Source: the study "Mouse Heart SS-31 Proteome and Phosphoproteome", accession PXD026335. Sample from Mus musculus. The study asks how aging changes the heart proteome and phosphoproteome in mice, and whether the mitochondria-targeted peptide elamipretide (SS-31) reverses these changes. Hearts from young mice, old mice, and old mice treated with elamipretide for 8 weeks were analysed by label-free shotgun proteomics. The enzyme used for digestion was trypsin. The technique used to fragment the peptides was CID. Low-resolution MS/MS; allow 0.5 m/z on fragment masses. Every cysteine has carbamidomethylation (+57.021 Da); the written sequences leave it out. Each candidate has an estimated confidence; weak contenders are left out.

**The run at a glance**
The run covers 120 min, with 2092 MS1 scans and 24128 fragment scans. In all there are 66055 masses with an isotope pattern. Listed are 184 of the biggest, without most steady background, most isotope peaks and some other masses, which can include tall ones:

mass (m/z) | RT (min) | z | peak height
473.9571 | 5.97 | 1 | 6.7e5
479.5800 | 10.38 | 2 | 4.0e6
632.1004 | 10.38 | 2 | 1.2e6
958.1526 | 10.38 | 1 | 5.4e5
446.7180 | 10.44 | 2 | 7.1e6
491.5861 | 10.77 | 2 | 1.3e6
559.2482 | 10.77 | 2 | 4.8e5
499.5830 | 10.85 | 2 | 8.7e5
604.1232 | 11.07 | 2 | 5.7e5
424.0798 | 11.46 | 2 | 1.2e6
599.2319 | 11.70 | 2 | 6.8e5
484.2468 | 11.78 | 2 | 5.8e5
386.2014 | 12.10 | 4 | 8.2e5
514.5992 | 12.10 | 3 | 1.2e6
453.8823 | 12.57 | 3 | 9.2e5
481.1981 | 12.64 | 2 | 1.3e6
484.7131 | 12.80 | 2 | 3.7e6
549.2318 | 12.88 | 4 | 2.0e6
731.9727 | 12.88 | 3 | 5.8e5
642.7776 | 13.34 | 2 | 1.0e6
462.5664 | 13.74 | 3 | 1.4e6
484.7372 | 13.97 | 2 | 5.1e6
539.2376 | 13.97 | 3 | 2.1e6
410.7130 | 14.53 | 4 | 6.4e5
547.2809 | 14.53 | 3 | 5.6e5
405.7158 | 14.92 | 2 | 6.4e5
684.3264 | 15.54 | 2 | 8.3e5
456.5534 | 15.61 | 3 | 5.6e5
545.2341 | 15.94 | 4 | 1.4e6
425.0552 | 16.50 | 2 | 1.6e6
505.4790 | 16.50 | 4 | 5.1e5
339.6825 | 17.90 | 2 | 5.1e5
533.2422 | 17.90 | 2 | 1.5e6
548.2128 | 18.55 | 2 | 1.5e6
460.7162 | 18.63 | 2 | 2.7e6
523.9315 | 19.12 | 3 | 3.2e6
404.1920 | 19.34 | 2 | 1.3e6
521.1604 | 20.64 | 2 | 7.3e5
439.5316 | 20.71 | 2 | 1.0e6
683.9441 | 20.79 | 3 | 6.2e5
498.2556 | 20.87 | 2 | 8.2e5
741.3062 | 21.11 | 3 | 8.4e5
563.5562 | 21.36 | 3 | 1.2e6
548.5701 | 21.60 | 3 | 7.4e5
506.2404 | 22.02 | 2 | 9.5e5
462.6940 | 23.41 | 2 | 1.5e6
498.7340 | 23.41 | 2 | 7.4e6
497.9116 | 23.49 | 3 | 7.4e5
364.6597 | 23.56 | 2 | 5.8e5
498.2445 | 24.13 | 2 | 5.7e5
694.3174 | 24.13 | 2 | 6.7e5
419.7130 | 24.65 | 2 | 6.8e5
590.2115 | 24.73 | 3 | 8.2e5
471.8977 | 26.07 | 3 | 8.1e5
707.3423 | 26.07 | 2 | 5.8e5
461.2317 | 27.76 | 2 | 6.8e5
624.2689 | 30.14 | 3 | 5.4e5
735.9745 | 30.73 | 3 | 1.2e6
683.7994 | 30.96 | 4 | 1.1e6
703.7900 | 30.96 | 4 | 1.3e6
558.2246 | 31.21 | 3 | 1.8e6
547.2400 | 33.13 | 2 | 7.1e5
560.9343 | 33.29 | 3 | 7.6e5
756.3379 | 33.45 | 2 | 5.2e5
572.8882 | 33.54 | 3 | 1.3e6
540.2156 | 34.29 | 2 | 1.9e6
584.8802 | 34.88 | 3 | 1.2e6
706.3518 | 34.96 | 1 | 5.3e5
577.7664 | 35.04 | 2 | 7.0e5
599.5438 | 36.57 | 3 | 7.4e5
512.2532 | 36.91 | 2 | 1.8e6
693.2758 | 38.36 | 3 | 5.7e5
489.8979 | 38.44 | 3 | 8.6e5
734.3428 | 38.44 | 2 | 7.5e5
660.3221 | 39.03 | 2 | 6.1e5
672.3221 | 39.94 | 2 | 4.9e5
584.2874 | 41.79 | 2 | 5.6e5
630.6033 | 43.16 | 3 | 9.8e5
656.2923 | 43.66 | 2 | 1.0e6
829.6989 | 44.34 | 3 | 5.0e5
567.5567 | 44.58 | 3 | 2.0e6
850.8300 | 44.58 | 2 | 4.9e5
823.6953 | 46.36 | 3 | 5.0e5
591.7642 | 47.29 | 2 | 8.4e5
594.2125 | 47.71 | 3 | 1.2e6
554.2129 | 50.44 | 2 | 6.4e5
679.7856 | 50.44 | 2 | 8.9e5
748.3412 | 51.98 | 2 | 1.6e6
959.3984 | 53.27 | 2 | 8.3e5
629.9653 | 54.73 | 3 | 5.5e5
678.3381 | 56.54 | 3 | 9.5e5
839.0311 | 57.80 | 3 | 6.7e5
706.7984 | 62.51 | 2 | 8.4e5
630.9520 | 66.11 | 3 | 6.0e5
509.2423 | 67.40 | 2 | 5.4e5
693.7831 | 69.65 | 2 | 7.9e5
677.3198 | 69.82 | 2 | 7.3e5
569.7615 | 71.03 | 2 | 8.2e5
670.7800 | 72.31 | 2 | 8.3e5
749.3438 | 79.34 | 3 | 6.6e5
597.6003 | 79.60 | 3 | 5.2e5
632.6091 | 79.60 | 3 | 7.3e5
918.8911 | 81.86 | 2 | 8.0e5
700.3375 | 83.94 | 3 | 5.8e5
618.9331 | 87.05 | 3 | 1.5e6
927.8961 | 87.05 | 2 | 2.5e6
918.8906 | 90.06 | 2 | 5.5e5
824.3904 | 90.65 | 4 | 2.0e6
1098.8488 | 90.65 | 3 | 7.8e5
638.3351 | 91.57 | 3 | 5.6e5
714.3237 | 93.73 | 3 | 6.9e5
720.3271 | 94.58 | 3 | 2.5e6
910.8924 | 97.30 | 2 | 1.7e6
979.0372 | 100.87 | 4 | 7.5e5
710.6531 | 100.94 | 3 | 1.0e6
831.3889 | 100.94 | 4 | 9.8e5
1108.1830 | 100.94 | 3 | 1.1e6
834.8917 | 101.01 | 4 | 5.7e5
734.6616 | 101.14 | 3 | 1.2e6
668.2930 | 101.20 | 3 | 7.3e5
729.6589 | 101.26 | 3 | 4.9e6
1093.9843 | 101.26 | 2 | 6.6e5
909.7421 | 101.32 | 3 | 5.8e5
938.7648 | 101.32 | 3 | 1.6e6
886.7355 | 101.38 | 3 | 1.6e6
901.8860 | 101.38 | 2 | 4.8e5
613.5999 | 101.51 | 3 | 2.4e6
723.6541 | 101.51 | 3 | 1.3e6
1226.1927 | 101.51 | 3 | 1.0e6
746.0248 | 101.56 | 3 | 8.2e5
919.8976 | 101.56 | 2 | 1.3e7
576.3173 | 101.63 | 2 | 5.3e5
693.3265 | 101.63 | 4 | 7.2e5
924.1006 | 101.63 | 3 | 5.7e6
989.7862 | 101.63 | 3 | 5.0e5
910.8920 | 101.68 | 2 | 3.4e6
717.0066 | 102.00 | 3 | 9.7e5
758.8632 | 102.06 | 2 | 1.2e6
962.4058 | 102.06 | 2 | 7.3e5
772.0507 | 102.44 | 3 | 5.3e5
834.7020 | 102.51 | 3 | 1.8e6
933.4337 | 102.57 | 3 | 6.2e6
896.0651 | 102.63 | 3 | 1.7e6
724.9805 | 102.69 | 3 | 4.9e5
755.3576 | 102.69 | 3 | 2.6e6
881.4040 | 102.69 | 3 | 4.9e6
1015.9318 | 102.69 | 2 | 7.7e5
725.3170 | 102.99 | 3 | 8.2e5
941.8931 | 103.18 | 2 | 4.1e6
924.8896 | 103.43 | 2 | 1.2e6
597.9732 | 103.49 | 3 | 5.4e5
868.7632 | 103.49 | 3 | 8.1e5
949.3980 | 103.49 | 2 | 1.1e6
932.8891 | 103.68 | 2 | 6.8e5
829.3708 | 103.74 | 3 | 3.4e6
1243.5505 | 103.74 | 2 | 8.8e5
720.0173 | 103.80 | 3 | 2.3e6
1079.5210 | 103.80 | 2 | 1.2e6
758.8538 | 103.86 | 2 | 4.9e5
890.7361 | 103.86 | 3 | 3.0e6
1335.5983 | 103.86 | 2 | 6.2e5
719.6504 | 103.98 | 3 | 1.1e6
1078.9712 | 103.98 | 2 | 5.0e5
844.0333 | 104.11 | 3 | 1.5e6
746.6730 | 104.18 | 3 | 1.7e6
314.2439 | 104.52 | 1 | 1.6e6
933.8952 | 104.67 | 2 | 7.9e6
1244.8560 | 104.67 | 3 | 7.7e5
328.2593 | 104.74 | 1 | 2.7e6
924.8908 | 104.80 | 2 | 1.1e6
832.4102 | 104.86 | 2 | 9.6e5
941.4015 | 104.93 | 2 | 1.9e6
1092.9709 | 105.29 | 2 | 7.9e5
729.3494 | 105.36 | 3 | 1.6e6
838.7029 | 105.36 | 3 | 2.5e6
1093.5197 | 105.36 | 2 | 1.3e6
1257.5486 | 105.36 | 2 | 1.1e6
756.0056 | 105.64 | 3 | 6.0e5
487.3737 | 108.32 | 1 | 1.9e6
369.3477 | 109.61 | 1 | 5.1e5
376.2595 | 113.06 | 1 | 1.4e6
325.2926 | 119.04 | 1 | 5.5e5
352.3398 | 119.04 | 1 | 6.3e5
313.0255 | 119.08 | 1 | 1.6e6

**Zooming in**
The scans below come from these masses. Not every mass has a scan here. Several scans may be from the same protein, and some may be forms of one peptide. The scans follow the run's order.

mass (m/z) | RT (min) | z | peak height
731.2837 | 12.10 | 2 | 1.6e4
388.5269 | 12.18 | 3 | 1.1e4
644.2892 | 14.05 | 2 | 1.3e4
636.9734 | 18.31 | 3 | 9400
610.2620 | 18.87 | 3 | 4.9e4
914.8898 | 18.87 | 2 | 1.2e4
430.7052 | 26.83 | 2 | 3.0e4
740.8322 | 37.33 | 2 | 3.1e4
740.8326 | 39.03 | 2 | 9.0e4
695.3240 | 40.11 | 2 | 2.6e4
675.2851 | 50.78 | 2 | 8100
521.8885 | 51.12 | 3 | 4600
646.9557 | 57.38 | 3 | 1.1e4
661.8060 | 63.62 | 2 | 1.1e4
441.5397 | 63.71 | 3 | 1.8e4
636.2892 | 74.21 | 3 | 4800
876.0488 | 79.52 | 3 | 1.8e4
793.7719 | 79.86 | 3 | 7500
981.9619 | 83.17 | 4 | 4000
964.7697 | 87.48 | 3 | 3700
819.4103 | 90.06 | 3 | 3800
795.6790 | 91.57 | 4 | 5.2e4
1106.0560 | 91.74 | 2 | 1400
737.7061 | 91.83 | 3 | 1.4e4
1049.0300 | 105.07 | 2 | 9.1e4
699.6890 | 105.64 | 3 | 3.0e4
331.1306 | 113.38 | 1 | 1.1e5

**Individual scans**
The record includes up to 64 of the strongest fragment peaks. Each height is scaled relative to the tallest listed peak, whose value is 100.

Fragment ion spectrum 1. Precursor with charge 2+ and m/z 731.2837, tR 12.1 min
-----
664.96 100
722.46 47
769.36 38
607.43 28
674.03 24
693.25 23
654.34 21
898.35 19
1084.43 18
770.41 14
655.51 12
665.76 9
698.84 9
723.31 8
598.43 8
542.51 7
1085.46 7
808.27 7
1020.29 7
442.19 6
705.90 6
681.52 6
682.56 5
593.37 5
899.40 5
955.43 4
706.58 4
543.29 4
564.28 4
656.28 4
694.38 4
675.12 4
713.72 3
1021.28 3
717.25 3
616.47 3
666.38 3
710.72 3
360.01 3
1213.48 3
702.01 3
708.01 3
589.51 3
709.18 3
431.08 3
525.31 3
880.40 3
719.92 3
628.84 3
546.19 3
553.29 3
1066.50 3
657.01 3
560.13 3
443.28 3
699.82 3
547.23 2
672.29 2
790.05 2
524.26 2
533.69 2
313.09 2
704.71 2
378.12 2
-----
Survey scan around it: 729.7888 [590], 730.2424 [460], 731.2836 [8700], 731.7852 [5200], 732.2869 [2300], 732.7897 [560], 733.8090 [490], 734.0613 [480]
Match: [Formyl]-KREPDDEGEEDD (90%)
Protein: Acidic leucine-rich nuclear phosphoprotein 32 family member A (Anp32a, O35381)
Assigned peaks:
360.01: y3-H2O
378.12: y3
442.19: b3
443.28: b3+i
546.19: y5-H2O
564.28: y5
607.43: b10²⁺
654.34: b5
655.51: b5+i
664.96: b11²⁺
693.25: y6
694.38: y6+i
722.46: parent-H2O²⁺
769.36: b6
770.41: b6+i
808.27: y7
880.40: b7-H2O
898.35: b7
899.40: b7+i
955.43: b8
1020.29: y9
1021.28: y9+i
1066.50: b9-H2O
1084.43: b9
1085.46: b9+i
1213.48: b10

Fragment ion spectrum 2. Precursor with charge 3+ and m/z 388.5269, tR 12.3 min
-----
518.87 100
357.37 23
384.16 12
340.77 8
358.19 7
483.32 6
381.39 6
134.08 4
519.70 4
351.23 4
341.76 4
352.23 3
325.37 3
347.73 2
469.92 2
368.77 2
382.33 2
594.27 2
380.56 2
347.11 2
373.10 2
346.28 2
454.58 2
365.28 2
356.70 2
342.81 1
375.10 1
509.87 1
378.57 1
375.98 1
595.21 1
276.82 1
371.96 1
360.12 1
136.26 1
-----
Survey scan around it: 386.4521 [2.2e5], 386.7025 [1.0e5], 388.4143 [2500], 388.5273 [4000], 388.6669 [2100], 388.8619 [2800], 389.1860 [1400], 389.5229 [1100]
Match: no peptide assigned

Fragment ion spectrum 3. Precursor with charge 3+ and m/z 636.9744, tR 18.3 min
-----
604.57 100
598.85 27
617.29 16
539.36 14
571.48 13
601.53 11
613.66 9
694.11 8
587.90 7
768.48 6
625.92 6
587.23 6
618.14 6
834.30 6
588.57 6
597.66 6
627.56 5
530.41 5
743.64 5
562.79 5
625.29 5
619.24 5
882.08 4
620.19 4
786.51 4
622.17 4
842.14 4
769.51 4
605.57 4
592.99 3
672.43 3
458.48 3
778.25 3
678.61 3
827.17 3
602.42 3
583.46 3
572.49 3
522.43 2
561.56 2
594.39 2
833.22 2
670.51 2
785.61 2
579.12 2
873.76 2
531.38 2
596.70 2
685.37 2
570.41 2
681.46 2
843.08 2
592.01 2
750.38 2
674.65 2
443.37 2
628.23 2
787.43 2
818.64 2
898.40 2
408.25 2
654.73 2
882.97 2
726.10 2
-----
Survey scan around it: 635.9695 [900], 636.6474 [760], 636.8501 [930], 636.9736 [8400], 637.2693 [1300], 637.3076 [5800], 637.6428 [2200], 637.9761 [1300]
Match: KQS[Phospho]VSGTPEENAASAKPK (75%) or KQSVS[Phospho]GTPEENAASAKPK (10%) or KQSVSGT[Phospho]PEENAASAKPK (10%)
Too few site-determining ions to place the modification firmly.
Protein: A-kinase anchor protein 6 (Akap6, Q2VEB4)
Assigned peaks for the first candidate:
443.37: y4
530.41: y5
531.38: y5+i
570.41: b11-H3PO4²⁺
571.48: y11²⁺
601.53: y6
602.42: y6+i
604.57: parent-H3PO4³⁺
670.51: b7-H3PO4
672.43: y7
786.51: y8
787.43: y8+i

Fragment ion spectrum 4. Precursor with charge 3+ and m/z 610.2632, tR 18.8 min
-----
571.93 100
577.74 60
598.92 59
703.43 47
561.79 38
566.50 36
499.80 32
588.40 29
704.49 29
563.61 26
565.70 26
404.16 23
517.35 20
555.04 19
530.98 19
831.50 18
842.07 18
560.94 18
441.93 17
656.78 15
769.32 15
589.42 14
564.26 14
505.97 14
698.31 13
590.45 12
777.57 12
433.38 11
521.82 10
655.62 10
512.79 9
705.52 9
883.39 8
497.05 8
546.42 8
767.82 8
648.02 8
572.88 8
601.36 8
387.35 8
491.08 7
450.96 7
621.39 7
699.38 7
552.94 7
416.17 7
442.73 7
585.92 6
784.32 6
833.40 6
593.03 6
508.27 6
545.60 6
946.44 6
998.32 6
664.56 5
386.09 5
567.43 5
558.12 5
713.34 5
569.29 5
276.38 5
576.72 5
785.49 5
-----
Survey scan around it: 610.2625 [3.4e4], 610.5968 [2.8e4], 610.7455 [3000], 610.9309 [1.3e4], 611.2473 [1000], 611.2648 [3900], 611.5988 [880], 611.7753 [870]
Match: SSS[Phospho]RAEANDQDAIQEK (40%) or SS[Phospho]SRAEANDQDAIQEK (40%) or S[Phospho]SSRAEANDQDAIQEK (20%)
Too few site-determining ions to place the modification firmly.
Protein: Myotilin (Myot, Q9JIF9)
Assigned peaks for the first candidate:
404.16: y3
433.38: b8-H2O²⁺
450.96: b9-H3PO4²⁺
499.80: b9²⁺
517.35: y4
521.82: y9-H2O²⁺
530.98: y9²⁺
566.50: y10²⁺
569.29: b5
577.74: parent-H3PO4³⁺
588.40: y5
589.42: y5+i
621.39: b11²⁺
648.02: b12-H2O²⁺
656.78: b12²⁺
664.56: b13-H3PO4²⁺
698.31: b6
699.38: b6+i
703.43: y6
704.49: y6+i
713.34: b13²⁺
769.32: b7
777.57: b14²⁺
831.50: y7
842.07: b15²⁺
883.39: b8
946.44: y8
998.32: b9

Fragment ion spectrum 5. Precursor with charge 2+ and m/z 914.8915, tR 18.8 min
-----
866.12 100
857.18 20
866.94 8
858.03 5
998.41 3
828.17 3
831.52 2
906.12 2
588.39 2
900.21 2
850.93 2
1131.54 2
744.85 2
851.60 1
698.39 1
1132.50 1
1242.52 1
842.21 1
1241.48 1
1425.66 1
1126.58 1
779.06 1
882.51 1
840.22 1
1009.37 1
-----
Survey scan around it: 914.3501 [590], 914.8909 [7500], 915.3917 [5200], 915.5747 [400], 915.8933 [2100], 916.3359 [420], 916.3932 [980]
Match: SSS[Phospho]RAEANDQDAIQEK (70%) or S[Phospho]SSRAEANDQDAIQEK (15%) or SS[Phospho]SRAEANDQDAIQEK (10%)
Too few site-determining ions to place the modification firmly.
Protein: Myotilin (Myot, Q9JIF9)
Assigned peaks for the first candidate:
588.39: y5
828.17: y14²⁺
831.52: y7
866.12: parent-H3PO4²⁺
906.12: parent-H2O²⁺
998.41: b9
1241.48: b11
1425.66: b13

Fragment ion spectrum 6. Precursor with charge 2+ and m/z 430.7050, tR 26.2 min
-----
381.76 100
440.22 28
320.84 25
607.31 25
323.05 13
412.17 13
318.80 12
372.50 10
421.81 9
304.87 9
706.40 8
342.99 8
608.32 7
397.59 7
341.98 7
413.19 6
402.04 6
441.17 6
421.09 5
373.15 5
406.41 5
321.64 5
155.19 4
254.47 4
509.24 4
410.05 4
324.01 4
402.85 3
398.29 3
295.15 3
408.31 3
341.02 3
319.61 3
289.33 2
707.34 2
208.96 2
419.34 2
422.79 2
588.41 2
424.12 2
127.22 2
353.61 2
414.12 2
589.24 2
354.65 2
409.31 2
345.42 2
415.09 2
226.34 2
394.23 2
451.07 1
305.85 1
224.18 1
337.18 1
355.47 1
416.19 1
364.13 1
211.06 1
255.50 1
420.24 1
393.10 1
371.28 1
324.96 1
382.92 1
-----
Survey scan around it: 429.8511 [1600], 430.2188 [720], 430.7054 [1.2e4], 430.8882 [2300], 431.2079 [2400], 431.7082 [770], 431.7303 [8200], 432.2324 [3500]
Match: GPVS[Phospho]PPAR (99%)
Protein: Nascent polypeptide-associated complex subunit alpha, muscle-specific form (Naca, P70670)
Assigned peaks:
155.19: b2
323.05: b4-H3PO4
381.76: parent-H3PO4²⁺
421.09: b4
421.81: parent-H2O²⁺
440.22: y4
441.17: y4+i
509.24: y5-H3PO4
588.41: b7-H3PO4
607.31: y5
706.40: y6
707.34: y6+i

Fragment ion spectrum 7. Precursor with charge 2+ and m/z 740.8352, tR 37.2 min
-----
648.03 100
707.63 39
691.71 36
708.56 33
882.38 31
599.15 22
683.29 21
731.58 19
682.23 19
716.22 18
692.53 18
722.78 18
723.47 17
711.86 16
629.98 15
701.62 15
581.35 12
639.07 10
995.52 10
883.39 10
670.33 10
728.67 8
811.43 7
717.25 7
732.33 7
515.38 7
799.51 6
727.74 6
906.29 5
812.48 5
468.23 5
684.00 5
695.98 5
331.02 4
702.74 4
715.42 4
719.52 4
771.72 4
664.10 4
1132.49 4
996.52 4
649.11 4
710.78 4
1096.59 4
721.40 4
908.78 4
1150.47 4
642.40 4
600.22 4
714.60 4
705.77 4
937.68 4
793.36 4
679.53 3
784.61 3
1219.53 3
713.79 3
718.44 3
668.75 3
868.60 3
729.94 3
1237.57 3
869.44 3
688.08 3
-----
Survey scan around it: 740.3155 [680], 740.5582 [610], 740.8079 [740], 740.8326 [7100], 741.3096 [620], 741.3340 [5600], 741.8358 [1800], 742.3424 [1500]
Match: DAPTTLAES[Phospho]PSSPK (95%)
Protein: Nascent polypeptide-associated complex subunit alpha, muscle-specific form (Naca, P70670)
Assigned peaks:
331.02: y3
468.23: b5-H2O
515.38: y5
581.35: b6-H2O
639.07: y12-H2O²⁺
648.03: y12²⁺
670.33: b7
682.23: y6
683.29: y13²⁺
691.71: parent-H3PO4²⁺
793.36: y7-H2O
799.51: b8
811.43: y7
812.48: y7+i
868.60: b9-H3PO4
882.38: y8
883.39: y8+i
995.52: y9
996.52: y9+i
1096.59: y10
1132.49: b11-H2O
1150.47: b11
1219.53: b12-H2O
1237.57: b12

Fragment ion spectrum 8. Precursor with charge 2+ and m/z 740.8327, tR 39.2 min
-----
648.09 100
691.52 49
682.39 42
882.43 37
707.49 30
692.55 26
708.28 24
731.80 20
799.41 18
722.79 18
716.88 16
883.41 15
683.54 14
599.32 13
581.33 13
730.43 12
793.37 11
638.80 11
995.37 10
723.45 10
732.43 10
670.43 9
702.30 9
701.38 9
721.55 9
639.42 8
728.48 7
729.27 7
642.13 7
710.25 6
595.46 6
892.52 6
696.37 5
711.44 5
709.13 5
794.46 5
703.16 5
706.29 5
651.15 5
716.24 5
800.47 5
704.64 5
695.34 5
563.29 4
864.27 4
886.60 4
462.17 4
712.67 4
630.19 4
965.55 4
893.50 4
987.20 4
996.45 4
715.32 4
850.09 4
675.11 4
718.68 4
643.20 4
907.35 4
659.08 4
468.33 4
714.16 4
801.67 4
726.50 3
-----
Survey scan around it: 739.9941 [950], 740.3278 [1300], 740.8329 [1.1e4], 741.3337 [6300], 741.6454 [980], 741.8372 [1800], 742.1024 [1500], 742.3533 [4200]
The same precursor as scan 7, but 2 min later. A modification may sit on another residue here, which would move the fragments between the two sites. Recurring here: that scan's b7, b8, y6, y8, y9 and y12²⁺.
Match: DAPTTLAESPSS[Phospho]PK (75%) or DAPTTLAESPS[Phospho]SPK (20%)
Too few site-determining ions to place the modification firmly.
Protein: Nascent polypeptide-associated complex subunit alpha, muscle-specific form (Naca, P70670)
Assigned peaks for the first candidate:
468.33: b5-H2O
581.33: b6-H2O
599.32: b6
648.09: y12²⁺
670.43: b7
682.39: y6
691.52: parent-H3PO4²⁺
731.80: parent-H2O²⁺
793.37: y7-H2O
794.46: y7-H2O+i
799.41: b8
800.47: b8+i
882.43: y8
883.41: y8+i
886.60: b9
965.55: b10-H2O
995.37: y9
996.45: y9+i

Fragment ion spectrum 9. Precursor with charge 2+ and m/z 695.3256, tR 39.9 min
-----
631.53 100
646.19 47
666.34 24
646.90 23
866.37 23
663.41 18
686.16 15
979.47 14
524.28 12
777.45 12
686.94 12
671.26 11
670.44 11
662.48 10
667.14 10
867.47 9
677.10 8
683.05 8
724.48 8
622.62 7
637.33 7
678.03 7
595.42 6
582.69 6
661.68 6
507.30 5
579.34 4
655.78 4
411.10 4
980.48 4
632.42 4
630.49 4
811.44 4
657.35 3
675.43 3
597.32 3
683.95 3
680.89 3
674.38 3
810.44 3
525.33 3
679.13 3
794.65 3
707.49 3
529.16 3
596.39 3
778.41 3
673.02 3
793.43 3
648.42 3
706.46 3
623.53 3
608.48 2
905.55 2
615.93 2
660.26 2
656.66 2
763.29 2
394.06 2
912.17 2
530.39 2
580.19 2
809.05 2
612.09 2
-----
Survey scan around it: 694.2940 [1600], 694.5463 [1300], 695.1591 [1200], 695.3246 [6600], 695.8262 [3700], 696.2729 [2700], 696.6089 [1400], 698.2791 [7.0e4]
Match: GAPNALAESPAS[Phospho]PK (90%) or GAPNALAES[Phospho]PASPK (10%)
Too few site-determining ions to place the modification firmly.
Protein: Nascent polypeptide-associated complex subunit alpha, muscle-specific form (Naca, P70670)
Assigned peaks for the first candidate:
507.30: b6-NH3
524.28: b6
525.33: b6+i
579.34: y5
580.19: y5+i
595.42: b7
596.39: b7+i
631.53: y12²⁺
646.19: parent-H3PO4²⁺
666.34: y6
667.14: y6+i
686.16: parent-H2O²⁺
706.46: b8-H2O
724.48: b8
793.43: b9-H2O
811.44: b9
866.37: y8
867.47: y8+i
979.47: y9 or b11

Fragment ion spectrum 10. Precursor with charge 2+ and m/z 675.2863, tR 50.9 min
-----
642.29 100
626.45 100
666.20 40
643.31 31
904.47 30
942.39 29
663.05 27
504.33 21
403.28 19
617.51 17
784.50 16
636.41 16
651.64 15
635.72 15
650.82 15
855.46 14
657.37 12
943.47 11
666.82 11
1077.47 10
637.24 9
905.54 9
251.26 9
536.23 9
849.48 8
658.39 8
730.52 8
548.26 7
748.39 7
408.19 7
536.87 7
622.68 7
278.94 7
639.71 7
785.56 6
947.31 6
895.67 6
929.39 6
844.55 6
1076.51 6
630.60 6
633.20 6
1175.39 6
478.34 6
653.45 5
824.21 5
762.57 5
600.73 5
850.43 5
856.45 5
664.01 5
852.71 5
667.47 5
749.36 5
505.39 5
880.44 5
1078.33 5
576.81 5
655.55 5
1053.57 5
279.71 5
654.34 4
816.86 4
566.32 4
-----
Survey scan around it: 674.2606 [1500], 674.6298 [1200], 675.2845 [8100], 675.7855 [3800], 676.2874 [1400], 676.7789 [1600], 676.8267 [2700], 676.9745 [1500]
Match: DYESAS[Phospho]LTEVR (95%) or DYESASLT[Phospho]EVR (5%)
Too few site-determining ions to place the modification firmly.
Protein: Alpha-actinin-2 (Actn2, Q9JI91)
Assigned peaks for the first candidate:
251.26: a2
403.28: y3
408.19: b3
504.33: y4
505.39: y4+i
536.23: y9²⁺
548.26: b5-H2O
566.32: b5
617.51: y5
626.45: parent-H3PO4²⁺
666.20: parent-H2O²⁺
748.39: b7-H3PO4
784.50: y6
785.56: y6+i
844.55: y8-H3PO4
849.48: b8-H3PO4
850.43: b8-H3PO4+i
855.46: y7
856.45: y7+i
929.39: b8-H2O
942.39: y8
943.47: y8+i
947.31: b8
1053.57: y9-H2O
1076.51: b9
1077.47: b10-H3PO4
1078.33: b10-H3PO4+i
1175.39: b10

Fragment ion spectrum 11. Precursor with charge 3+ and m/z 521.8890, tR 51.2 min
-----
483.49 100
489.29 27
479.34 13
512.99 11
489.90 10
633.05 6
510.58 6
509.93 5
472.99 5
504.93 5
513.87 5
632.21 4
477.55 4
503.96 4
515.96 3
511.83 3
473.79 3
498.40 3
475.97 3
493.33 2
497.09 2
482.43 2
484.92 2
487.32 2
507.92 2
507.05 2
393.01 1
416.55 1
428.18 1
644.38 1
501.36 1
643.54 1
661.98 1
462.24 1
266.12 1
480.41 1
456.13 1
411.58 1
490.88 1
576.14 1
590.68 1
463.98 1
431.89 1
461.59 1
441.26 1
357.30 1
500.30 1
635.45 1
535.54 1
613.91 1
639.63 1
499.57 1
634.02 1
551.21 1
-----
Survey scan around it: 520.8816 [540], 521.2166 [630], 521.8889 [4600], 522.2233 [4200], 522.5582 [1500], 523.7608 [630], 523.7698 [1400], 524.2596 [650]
Match: no peptide assigned

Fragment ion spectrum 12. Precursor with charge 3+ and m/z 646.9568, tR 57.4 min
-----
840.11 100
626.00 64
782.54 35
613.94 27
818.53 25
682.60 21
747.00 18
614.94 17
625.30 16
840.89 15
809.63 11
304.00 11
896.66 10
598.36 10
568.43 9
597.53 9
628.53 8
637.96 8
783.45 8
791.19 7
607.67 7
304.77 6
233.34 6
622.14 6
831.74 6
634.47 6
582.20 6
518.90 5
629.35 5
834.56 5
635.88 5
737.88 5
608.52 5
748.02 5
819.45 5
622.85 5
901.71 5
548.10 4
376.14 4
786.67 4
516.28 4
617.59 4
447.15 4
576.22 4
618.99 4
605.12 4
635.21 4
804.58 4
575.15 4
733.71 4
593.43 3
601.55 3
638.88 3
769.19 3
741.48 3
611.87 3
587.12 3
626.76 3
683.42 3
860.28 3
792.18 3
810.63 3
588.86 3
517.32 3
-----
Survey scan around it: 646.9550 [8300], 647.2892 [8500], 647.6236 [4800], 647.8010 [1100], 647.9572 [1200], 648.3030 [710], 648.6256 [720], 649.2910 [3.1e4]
Match: M[Oxidation]LDAEDIVNT[Phospho]PKPDER (99%)
Protein: Alpha-actinin-2 (Actn2, Q9JI91)
Assigned peaks:
304.00: y2
376.14: b3
447.15: b4
516.28: y4
568.43: y9²⁺
576.22: b5
598.36: y15³⁺
625.30: y10²⁺
682.60: y11²⁺
741.48: y6
747.00: y12²⁺
782.54: y13²⁺
809.63: b14-H2O²⁺
818.53: b14²⁺
840.11: y14²⁺
896.66: y15²⁺

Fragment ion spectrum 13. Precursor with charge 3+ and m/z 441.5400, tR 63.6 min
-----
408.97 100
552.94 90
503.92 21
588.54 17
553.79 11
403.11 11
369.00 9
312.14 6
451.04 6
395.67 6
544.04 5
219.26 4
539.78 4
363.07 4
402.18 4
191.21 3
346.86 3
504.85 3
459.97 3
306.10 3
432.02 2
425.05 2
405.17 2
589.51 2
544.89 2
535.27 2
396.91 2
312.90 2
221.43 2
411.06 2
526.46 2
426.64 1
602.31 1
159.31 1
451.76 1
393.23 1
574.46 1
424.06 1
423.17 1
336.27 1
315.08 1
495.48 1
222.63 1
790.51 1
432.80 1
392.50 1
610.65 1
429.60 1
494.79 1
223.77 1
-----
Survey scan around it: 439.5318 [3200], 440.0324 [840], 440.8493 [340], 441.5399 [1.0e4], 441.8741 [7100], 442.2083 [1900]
Match: FAWQS[Phospho]PTIHR (95%)
Protein: Sorbin and SH3 domain containing 1 (Sorbs1, A0A668KLG2)
Assigned peaks:
191.21: a2
219.26: b2
346.86: y6-H3PO4²⁺
369.00: y8³⁺
395.67: y6²⁺
405.17: b3
408.97: parent-H3PO4³⁺
425.05: y3
459.97: y7²⁺
503.92: y8-H3PO4²⁺
552.94: y8²⁺
588.54: y9²⁺

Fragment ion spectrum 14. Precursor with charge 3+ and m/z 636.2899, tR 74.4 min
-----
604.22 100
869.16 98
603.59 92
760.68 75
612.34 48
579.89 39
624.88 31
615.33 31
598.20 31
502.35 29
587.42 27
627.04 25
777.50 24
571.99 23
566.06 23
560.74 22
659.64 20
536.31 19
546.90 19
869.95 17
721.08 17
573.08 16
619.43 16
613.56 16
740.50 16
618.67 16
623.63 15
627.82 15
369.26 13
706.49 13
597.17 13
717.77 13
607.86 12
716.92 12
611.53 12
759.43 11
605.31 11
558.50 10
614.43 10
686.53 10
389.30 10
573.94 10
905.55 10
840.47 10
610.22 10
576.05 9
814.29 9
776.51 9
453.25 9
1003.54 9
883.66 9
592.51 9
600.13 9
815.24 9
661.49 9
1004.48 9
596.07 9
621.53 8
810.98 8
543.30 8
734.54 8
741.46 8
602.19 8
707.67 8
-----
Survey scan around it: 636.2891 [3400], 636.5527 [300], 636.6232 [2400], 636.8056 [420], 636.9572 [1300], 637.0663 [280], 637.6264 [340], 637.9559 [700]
Match: GLGCSDWKPEAGLS[Phospho]PPR (99%)
Protein: Transcription elongation factor A protein 3 (Tcea3, P23881)
Assigned peaks:
369.26: y3
502.35: y9²⁺
536.31: y4
566.06: b10²⁺ or y10²⁺
579.89: y15³⁺
603.59: parent-H3PO4³⁺
659.64: y11²⁺
686.53: b13²⁺
706.49: y6
707.67: y6+i
716.92: y12²⁺
721.08: b14-H3PO4²⁺
760.68: y13²⁺
777.50: y7
840.47: y14²⁺
869.16: y15²⁺
1003.54: y9

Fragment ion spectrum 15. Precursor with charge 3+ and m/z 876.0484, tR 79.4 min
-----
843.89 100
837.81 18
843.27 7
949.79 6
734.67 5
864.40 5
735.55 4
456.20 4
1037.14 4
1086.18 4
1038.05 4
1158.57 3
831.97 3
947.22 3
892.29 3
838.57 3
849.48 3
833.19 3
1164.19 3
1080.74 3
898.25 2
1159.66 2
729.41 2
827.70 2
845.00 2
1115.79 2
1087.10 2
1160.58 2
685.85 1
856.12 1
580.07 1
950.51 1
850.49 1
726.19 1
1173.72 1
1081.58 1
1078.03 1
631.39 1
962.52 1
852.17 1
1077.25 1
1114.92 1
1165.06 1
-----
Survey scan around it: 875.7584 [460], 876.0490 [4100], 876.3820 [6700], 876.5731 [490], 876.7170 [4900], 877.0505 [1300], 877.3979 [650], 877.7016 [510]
Match: no confident match

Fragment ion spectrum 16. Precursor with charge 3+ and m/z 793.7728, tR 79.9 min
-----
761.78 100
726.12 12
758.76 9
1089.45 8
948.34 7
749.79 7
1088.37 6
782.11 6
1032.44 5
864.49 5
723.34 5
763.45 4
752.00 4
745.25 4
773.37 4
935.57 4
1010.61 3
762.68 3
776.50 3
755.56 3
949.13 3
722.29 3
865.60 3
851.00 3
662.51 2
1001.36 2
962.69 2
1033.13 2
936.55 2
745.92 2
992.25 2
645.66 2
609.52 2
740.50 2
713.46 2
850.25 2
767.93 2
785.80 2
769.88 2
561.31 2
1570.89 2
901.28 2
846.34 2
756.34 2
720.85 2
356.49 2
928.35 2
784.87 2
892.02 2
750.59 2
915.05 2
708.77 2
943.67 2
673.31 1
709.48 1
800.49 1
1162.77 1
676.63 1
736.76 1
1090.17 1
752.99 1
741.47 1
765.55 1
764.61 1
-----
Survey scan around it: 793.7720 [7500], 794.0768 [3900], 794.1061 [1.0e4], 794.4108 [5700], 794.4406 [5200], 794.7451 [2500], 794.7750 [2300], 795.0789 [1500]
Match: TTGGPAPVVRPAIAGVATTTSLRAD (99%)
Protein: Nascent polypeptide-associated complex subunit alpha, muscle-specific form (Naca, P70670)
Assigned peaks:
662.51: y6
723.34: b16²⁺
726.12: b23³⁺
758.76: b17²⁺
763.45: y7
764.61: y7+i
864.49: y8
865.60: y8+i
935.57: y9
948.34: y19²⁺
1032.44: y21²⁺
1088.37: b23²⁺
1089.45: y23²⁺

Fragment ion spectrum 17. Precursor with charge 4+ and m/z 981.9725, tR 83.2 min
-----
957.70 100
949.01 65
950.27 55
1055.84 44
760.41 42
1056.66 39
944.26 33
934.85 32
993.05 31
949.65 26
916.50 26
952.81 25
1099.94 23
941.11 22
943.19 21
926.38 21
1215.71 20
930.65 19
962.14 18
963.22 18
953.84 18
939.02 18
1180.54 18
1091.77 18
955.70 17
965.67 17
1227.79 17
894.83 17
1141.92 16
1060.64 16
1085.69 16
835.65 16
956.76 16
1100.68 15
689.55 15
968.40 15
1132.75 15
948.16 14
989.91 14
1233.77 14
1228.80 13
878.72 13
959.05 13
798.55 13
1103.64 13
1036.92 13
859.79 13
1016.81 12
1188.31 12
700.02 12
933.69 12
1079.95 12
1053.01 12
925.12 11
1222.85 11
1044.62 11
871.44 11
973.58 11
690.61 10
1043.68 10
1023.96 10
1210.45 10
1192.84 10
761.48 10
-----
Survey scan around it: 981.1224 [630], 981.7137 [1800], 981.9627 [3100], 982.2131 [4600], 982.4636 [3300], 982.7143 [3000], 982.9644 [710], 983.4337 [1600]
Match: LLAVDSGAAPSDDKGSSAVTNELCS[Phospho]PPGSSNVAGTSLSPK picked at isotope +1 (55%) or LLAVDSGAAPSDDKGSSAVTN[Deamidated]ELCS[Phospho]PPGSSNVAGTSLSPK (10%) or something else (35%)
The 1 Da shift has two readings: isotope or deamidation.
Protein: Nascent polypeptide-associated complex subunit alpha, muscle-specific form (Naca, P70670), if the peptide is right
Assigned peaks for the first candidate:
689.55: y7
760.41: y8
761.48: y8+i
798.55: b9
957.70: parent-H3PO4⁴⁺
973.58: y10
1060.64: y11

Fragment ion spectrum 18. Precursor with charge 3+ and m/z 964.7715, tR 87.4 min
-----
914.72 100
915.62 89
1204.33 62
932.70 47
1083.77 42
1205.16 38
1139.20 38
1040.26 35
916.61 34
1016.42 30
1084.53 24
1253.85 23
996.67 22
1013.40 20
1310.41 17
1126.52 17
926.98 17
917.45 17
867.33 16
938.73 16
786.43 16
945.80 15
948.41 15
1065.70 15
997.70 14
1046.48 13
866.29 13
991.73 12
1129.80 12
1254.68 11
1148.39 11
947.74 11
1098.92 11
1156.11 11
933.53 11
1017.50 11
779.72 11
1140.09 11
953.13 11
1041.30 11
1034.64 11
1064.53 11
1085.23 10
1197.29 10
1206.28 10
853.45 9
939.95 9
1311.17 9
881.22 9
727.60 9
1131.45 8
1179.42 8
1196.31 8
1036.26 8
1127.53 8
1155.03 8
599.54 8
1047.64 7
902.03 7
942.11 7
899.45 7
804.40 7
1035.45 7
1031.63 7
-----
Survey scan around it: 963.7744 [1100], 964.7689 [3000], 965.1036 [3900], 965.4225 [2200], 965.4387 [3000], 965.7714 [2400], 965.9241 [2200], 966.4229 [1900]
Match: LCLVLQSSYPSSPSAASQSY[Phospho]ECLHK (45%) or LCLVLQSSYPSSPSAASQS[Phospho]YECLHK (25%) or LCLVLQSSYPSS[Phospho]PSAASQSYECLHK (5%) or something else (25%)
Too few site-determining ions to place the modification firmly.
Protein: A-kinase anchor protein 6 (Akap6, Q2VEB4), if the peptide is right
Assigned peaks for the first candidate:
599.54: b5
727.60: b6
866.29: y15²⁺ or b17-H2O²⁺
914.72: y16²⁺
996.67: y17²⁺
1016.42: y7
1017.50: y7+i
1040.26: y18²⁺
1046.48: b9-H2O
1047.64: b9-H2O+i
1064.53: b9
1083.77: y19²⁺
1204.33: y21²⁺
1253.85: y22²⁺
1310.41: y23²⁺

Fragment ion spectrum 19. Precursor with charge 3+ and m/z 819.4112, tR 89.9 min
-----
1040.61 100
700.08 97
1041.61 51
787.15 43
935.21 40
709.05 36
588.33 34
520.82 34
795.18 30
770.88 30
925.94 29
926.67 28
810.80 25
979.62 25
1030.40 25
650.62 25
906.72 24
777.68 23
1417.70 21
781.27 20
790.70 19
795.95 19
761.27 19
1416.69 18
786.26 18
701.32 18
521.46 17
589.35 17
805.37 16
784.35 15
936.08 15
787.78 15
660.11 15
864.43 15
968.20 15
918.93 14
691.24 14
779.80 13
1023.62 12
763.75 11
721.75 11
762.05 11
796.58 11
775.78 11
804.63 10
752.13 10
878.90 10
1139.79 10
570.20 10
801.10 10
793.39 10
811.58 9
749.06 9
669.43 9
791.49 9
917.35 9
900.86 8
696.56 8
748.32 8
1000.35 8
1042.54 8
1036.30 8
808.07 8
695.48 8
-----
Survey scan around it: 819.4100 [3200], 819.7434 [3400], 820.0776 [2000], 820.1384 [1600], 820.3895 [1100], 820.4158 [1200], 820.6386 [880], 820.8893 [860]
Match: KTPATPS[Phospho]PEGVTAVPLEIPPCSK (55%) or KTPAT[Phospho]PSPEGVTAVPLEIPPCSK (15%) or KT[Phospho]PATPSPEGVTAVPLEIPPCSK (10%) or KTPATPSPEGVT[Phospho]AVPLEIPPCSK (10%)
Too few site-determining ions to place the modification firmly.
Protein: Nascent polypeptide-associated complex subunit alpha, muscle-specific form (Naca, P70670)
Assigned peaks for the first candidate:
520.82: y9²⁺
588.33: y5
589.35: y5+i
660.11: b14-H3PO4²⁺
700.08: b14-H2O²⁺
709.05: b14²⁺
748.32: b15-H2O²⁺
787.15: parent-H3PO4³⁺
878.90: b17²⁺
935.21: b18²⁺
979.62: y18²⁺
1030.40: y19²⁺
1040.61: y9
1041.61: y9+i
1139.79: y10
1416.69: b14

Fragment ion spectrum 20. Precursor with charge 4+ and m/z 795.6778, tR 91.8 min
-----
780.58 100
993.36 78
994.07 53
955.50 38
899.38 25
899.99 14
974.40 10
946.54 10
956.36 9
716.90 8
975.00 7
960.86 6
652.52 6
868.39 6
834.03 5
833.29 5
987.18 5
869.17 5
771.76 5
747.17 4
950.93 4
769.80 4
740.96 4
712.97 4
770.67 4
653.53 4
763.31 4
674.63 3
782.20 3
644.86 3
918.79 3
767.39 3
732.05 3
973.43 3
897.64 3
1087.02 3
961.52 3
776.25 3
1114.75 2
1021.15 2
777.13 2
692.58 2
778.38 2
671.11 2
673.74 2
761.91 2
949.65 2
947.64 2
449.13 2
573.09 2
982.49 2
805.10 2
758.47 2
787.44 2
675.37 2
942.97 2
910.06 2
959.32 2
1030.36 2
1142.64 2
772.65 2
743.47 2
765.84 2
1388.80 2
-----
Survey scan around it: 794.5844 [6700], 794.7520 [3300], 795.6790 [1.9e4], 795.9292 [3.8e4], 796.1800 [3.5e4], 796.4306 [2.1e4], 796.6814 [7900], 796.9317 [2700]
Match: TTGGPAPVVRPAIAGVATTTSLRADS[Phospho]PPAVIR (75%) or TTGGPAPVVRPAIAGVATTTS[Phospho]LRADSPPAVIR (10%)
Too few site-determining ions to place the modification firmly.
Protein: Nascent polypeptide-associated complex subunit alpha, muscle-specific form (Naca, P70670)
Assigned peaks for the first candidate:
644.86: b14²⁺
652.52: y6
732.05: y13²⁺
780.58: b9
868.39: y16²⁺
897.64: y18-H3PO4²⁺
899.38: y26³⁺ or b29-H3PO4³⁺
946.54: y18²⁺
955.50: y28³⁺
974.40: y29³⁺
993.36: y30³⁺

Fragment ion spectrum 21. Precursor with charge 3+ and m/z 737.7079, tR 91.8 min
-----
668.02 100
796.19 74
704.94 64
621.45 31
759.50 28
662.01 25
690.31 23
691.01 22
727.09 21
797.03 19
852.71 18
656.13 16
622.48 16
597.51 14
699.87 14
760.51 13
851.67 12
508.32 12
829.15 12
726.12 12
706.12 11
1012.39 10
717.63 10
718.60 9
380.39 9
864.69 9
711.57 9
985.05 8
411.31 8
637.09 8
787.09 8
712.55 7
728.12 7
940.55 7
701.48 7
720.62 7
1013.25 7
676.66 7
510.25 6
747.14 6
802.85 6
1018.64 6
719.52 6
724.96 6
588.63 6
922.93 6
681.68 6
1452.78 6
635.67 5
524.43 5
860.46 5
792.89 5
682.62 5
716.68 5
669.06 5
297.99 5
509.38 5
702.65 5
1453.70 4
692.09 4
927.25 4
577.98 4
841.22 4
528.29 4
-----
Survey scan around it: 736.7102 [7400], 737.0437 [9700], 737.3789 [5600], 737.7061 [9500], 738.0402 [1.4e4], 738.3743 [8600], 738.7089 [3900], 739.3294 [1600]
Match: [Gln->pyro-Glu]-QVPAEILPS[Phospho]PQKTPEVTASR (85%) or [Gln->pyro-Glu]-QVPAEILPSPQKT[Phospho]PEVTASR (5%)
Too few site-determining ions to place the modification firmly.
Protein: Nascent polypeptide-associated complex subunit alpha, muscle-specific form (Naca, P70670)
Assigned peaks for the first candidate:
380.39: y7²⁺
508.32: b5
509.38: b5+i
621.45: b6
622.48: b6+i
676.66: b12²⁺
691.01: y12²⁺
704.94: parent-H3PO4³⁺
727.09: b13²⁺
747.14: y14-H3PO4²⁺
759.50: y7
760.51: y7+i
787.09: y14-H2O²⁺
796.19: y14²⁺
852.71: y15²⁺
860.46: y8
1452.78: b13
1453.70: b13+i

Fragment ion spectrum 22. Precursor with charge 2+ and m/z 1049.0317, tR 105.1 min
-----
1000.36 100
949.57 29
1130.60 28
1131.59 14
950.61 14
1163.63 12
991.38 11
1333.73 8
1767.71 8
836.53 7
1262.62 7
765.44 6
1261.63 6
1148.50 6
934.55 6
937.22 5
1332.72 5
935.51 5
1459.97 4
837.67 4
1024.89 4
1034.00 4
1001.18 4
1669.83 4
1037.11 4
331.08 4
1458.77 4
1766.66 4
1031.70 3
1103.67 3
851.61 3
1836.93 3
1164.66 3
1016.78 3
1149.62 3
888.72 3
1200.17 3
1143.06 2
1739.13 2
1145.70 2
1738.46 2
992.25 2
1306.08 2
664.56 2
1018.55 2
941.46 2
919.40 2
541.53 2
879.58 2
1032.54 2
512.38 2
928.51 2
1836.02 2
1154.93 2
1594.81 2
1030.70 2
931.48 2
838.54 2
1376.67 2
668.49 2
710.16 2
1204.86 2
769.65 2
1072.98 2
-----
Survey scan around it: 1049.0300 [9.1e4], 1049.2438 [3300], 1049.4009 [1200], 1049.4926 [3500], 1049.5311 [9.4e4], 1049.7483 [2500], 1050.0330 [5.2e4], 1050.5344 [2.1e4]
Match: [Gln->pyro-Glu]-QIPTPEDAVTILAGS[Phospho]PLSPK (85%) or [Gln->pyro-Glu]-QIPTPEDAVTILAGSPLS[Phospho]PK (10%)
Too few site-determining ions to place the modification firmly.
Protein: Nascent polypeptide-associated complex subunit alpha, muscle-specific form (Naca, P70670)
Assigned peaks for the first candidate:
331.08: y3
541.53: y5
765.44: y7
836.53: y8
837.67: y8+i
851.61: y9-H3PO4
934.55: b9
937.22: y18²⁺
949.57: y9
950.61: y9+i
1000.36: parent-H3PO4²⁺
1018.55: b10-NH3
1130.60: b11-H2O
1145.70: y11-H2O
1148.50: b11
1149.62: b11+i
1163.63: y11
1261.63: b12
1262.62: y12
1332.72: b13
1333.73: y13
1458.77: b15-H3PO4
1836.93: b18-NH3

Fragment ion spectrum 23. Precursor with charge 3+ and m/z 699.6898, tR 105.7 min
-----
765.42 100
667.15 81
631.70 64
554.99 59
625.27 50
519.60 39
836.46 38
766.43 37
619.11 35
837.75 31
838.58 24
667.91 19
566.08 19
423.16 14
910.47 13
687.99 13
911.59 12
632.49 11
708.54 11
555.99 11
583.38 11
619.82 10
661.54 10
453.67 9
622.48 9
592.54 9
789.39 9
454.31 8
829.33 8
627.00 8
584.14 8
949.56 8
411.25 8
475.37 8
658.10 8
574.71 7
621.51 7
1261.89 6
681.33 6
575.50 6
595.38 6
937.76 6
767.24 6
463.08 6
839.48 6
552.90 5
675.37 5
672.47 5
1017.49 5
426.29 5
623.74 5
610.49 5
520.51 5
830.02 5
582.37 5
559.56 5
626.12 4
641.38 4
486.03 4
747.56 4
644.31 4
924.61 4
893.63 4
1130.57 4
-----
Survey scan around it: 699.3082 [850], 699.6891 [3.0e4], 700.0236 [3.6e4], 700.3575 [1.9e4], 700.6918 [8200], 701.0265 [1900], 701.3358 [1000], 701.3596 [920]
The same neutral mass as scan 22, in a different charge state. A modification may sit on another residue here, which would move the fragments between the two sites. The peaks in common include that scan's b12, y7, y8 and y9.
Match: [Gln->pyro-Glu]-QIPTPEDAVTILAGSPLS[Phospho]PK (50%) or [Gln->pyro-Glu]-QIPTPEDAVTILAGS[Phospho]PLSPK (45%)
Too few site-determining ions to place the modification firmly.
Protein: Nascent polypeptide-associated complex subunit alpha, muscle-specific form (Naca, P70670)
Assigned peaks for the first candidate:
411.25: y3
423.16: b4
475.37: y9²⁺
566.08: b11-H2O²⁺
582.37: y11²⁺
610.49: y6-H3PO4
622.48: b12-H2O²⁺
631.70: b12²⁺ or y12²⁺
708.54: y6
765.42: y7
766.43: y7+i
789.39: y15²⁺ or y16-H3PO4²⁺
836.46: y8
837.75: y16²⁺
949.56: y9
1261.89: b12

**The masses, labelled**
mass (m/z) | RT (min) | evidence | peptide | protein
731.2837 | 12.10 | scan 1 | [Formyl]-KREPDDEGEEDD | Anp32a
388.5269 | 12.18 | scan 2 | not assigned | -
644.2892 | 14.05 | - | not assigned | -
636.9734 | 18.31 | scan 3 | KQS[Phospho]VSGTPEENAASAKPK (site uncertain) | Akap6
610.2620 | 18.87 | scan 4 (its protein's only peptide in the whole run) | SSS[Phospho]RAEANDQDAIQEK (site uncertain) | Myot (rests on one peptide)
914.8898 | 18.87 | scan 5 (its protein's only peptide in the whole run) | SSS[Phospho]RAEANDQDAIQEK (site uncertain) | Myot (rests on one peptide)
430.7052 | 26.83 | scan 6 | GPVS[Phospho]PPAR | Naca
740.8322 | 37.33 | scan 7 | DAPTTLAES[Phospho]PSSPK | Naca
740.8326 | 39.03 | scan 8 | DAPTTLAESPSS[Phospho]PK (site uncertain) | Naca
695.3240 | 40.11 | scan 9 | GAPNALAESPAS[Phospho]PK (site uncertain) | Naca
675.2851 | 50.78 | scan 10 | DYESAS[Phospho]LTEVR (site uncertain) | Actn2
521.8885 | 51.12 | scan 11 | not assigned | -
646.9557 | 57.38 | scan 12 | M[Oxidation]LDAEDIVNT[Phospho]PKPDER | Actn2
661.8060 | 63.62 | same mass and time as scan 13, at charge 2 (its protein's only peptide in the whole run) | FAWQS[Phospho]PTIHR | Sorbs1 (rests on one peptide)
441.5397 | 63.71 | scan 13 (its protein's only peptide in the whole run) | FAWQS[Phospho]PTIHR | Sorbs1 (rests on one peptide)
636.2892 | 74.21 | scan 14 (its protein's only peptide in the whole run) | GLGCSDWKPEAGLS[Phospho]PPR | Tcea3 (rests on one peptide)
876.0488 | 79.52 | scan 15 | not assigned | -
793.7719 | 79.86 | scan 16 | TTGGPAPVVRPAIAGVATTTSLRAD | Naca
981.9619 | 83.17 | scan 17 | LLAVDSGAAPSDDKGSSAVTNELCS[Phospho]PPGSSNVAGTSLSPK picked at isotope +1 (uncertain) | Naca, if the peptide is right
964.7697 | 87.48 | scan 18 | LCLVLQSSYPSSPSAASQSY[Phospho]ECLHK (only a guess) | Akap6, if the peptide is right
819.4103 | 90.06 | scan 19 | KTPATPS[Phospho]PEGVTAVPLEIPPCSK (site uncertain) | Naca
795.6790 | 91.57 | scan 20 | TTGGPAPVVRPAIAGVATTTSLRADS[Phospho]PPAVIR (site uncertain) | Naca
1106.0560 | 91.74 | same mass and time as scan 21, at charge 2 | [Gln->pyro-Glu]-QVPAEILPS[Phospho]PQKTPEVTASR (site uncertain) | Naca
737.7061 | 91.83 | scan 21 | [Gln->pyro-Glu]-QVPAEILPS[Phospho]PQKTPEVTASR (site uncertain) | Naca
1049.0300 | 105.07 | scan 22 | [Gln->pyro-Glu]-QIPTPEDAVTILAGS[Phospho]PLSPK (site uncertain) | Naca
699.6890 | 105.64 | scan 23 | [Gln->pyro-Glu]-QIPTPEDAVTILAGSPLS[Phospho]PK (site uncertain) | Naca
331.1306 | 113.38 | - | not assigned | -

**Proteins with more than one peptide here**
- Scans 6, 7, 8, 9, 16, 19, 20, 21, 22 and 23: 8 peptides of Nascent polypeptide-associated complex subunit alpha, muscle-specific form (Naca, P70670). These scans cover residues 254-261, 540-571, 782-801, 991-1013, 1160-1179, 1274-1287 and 1481-1494 of its 2187 residues. Scan 17 may belong here too.
- Scans 10 and 12: 2 peptides of Alpha-actinin-2 (Actn2, Q9JI91). These scans cover residues 228-243 and 428-438 of its 894 residues.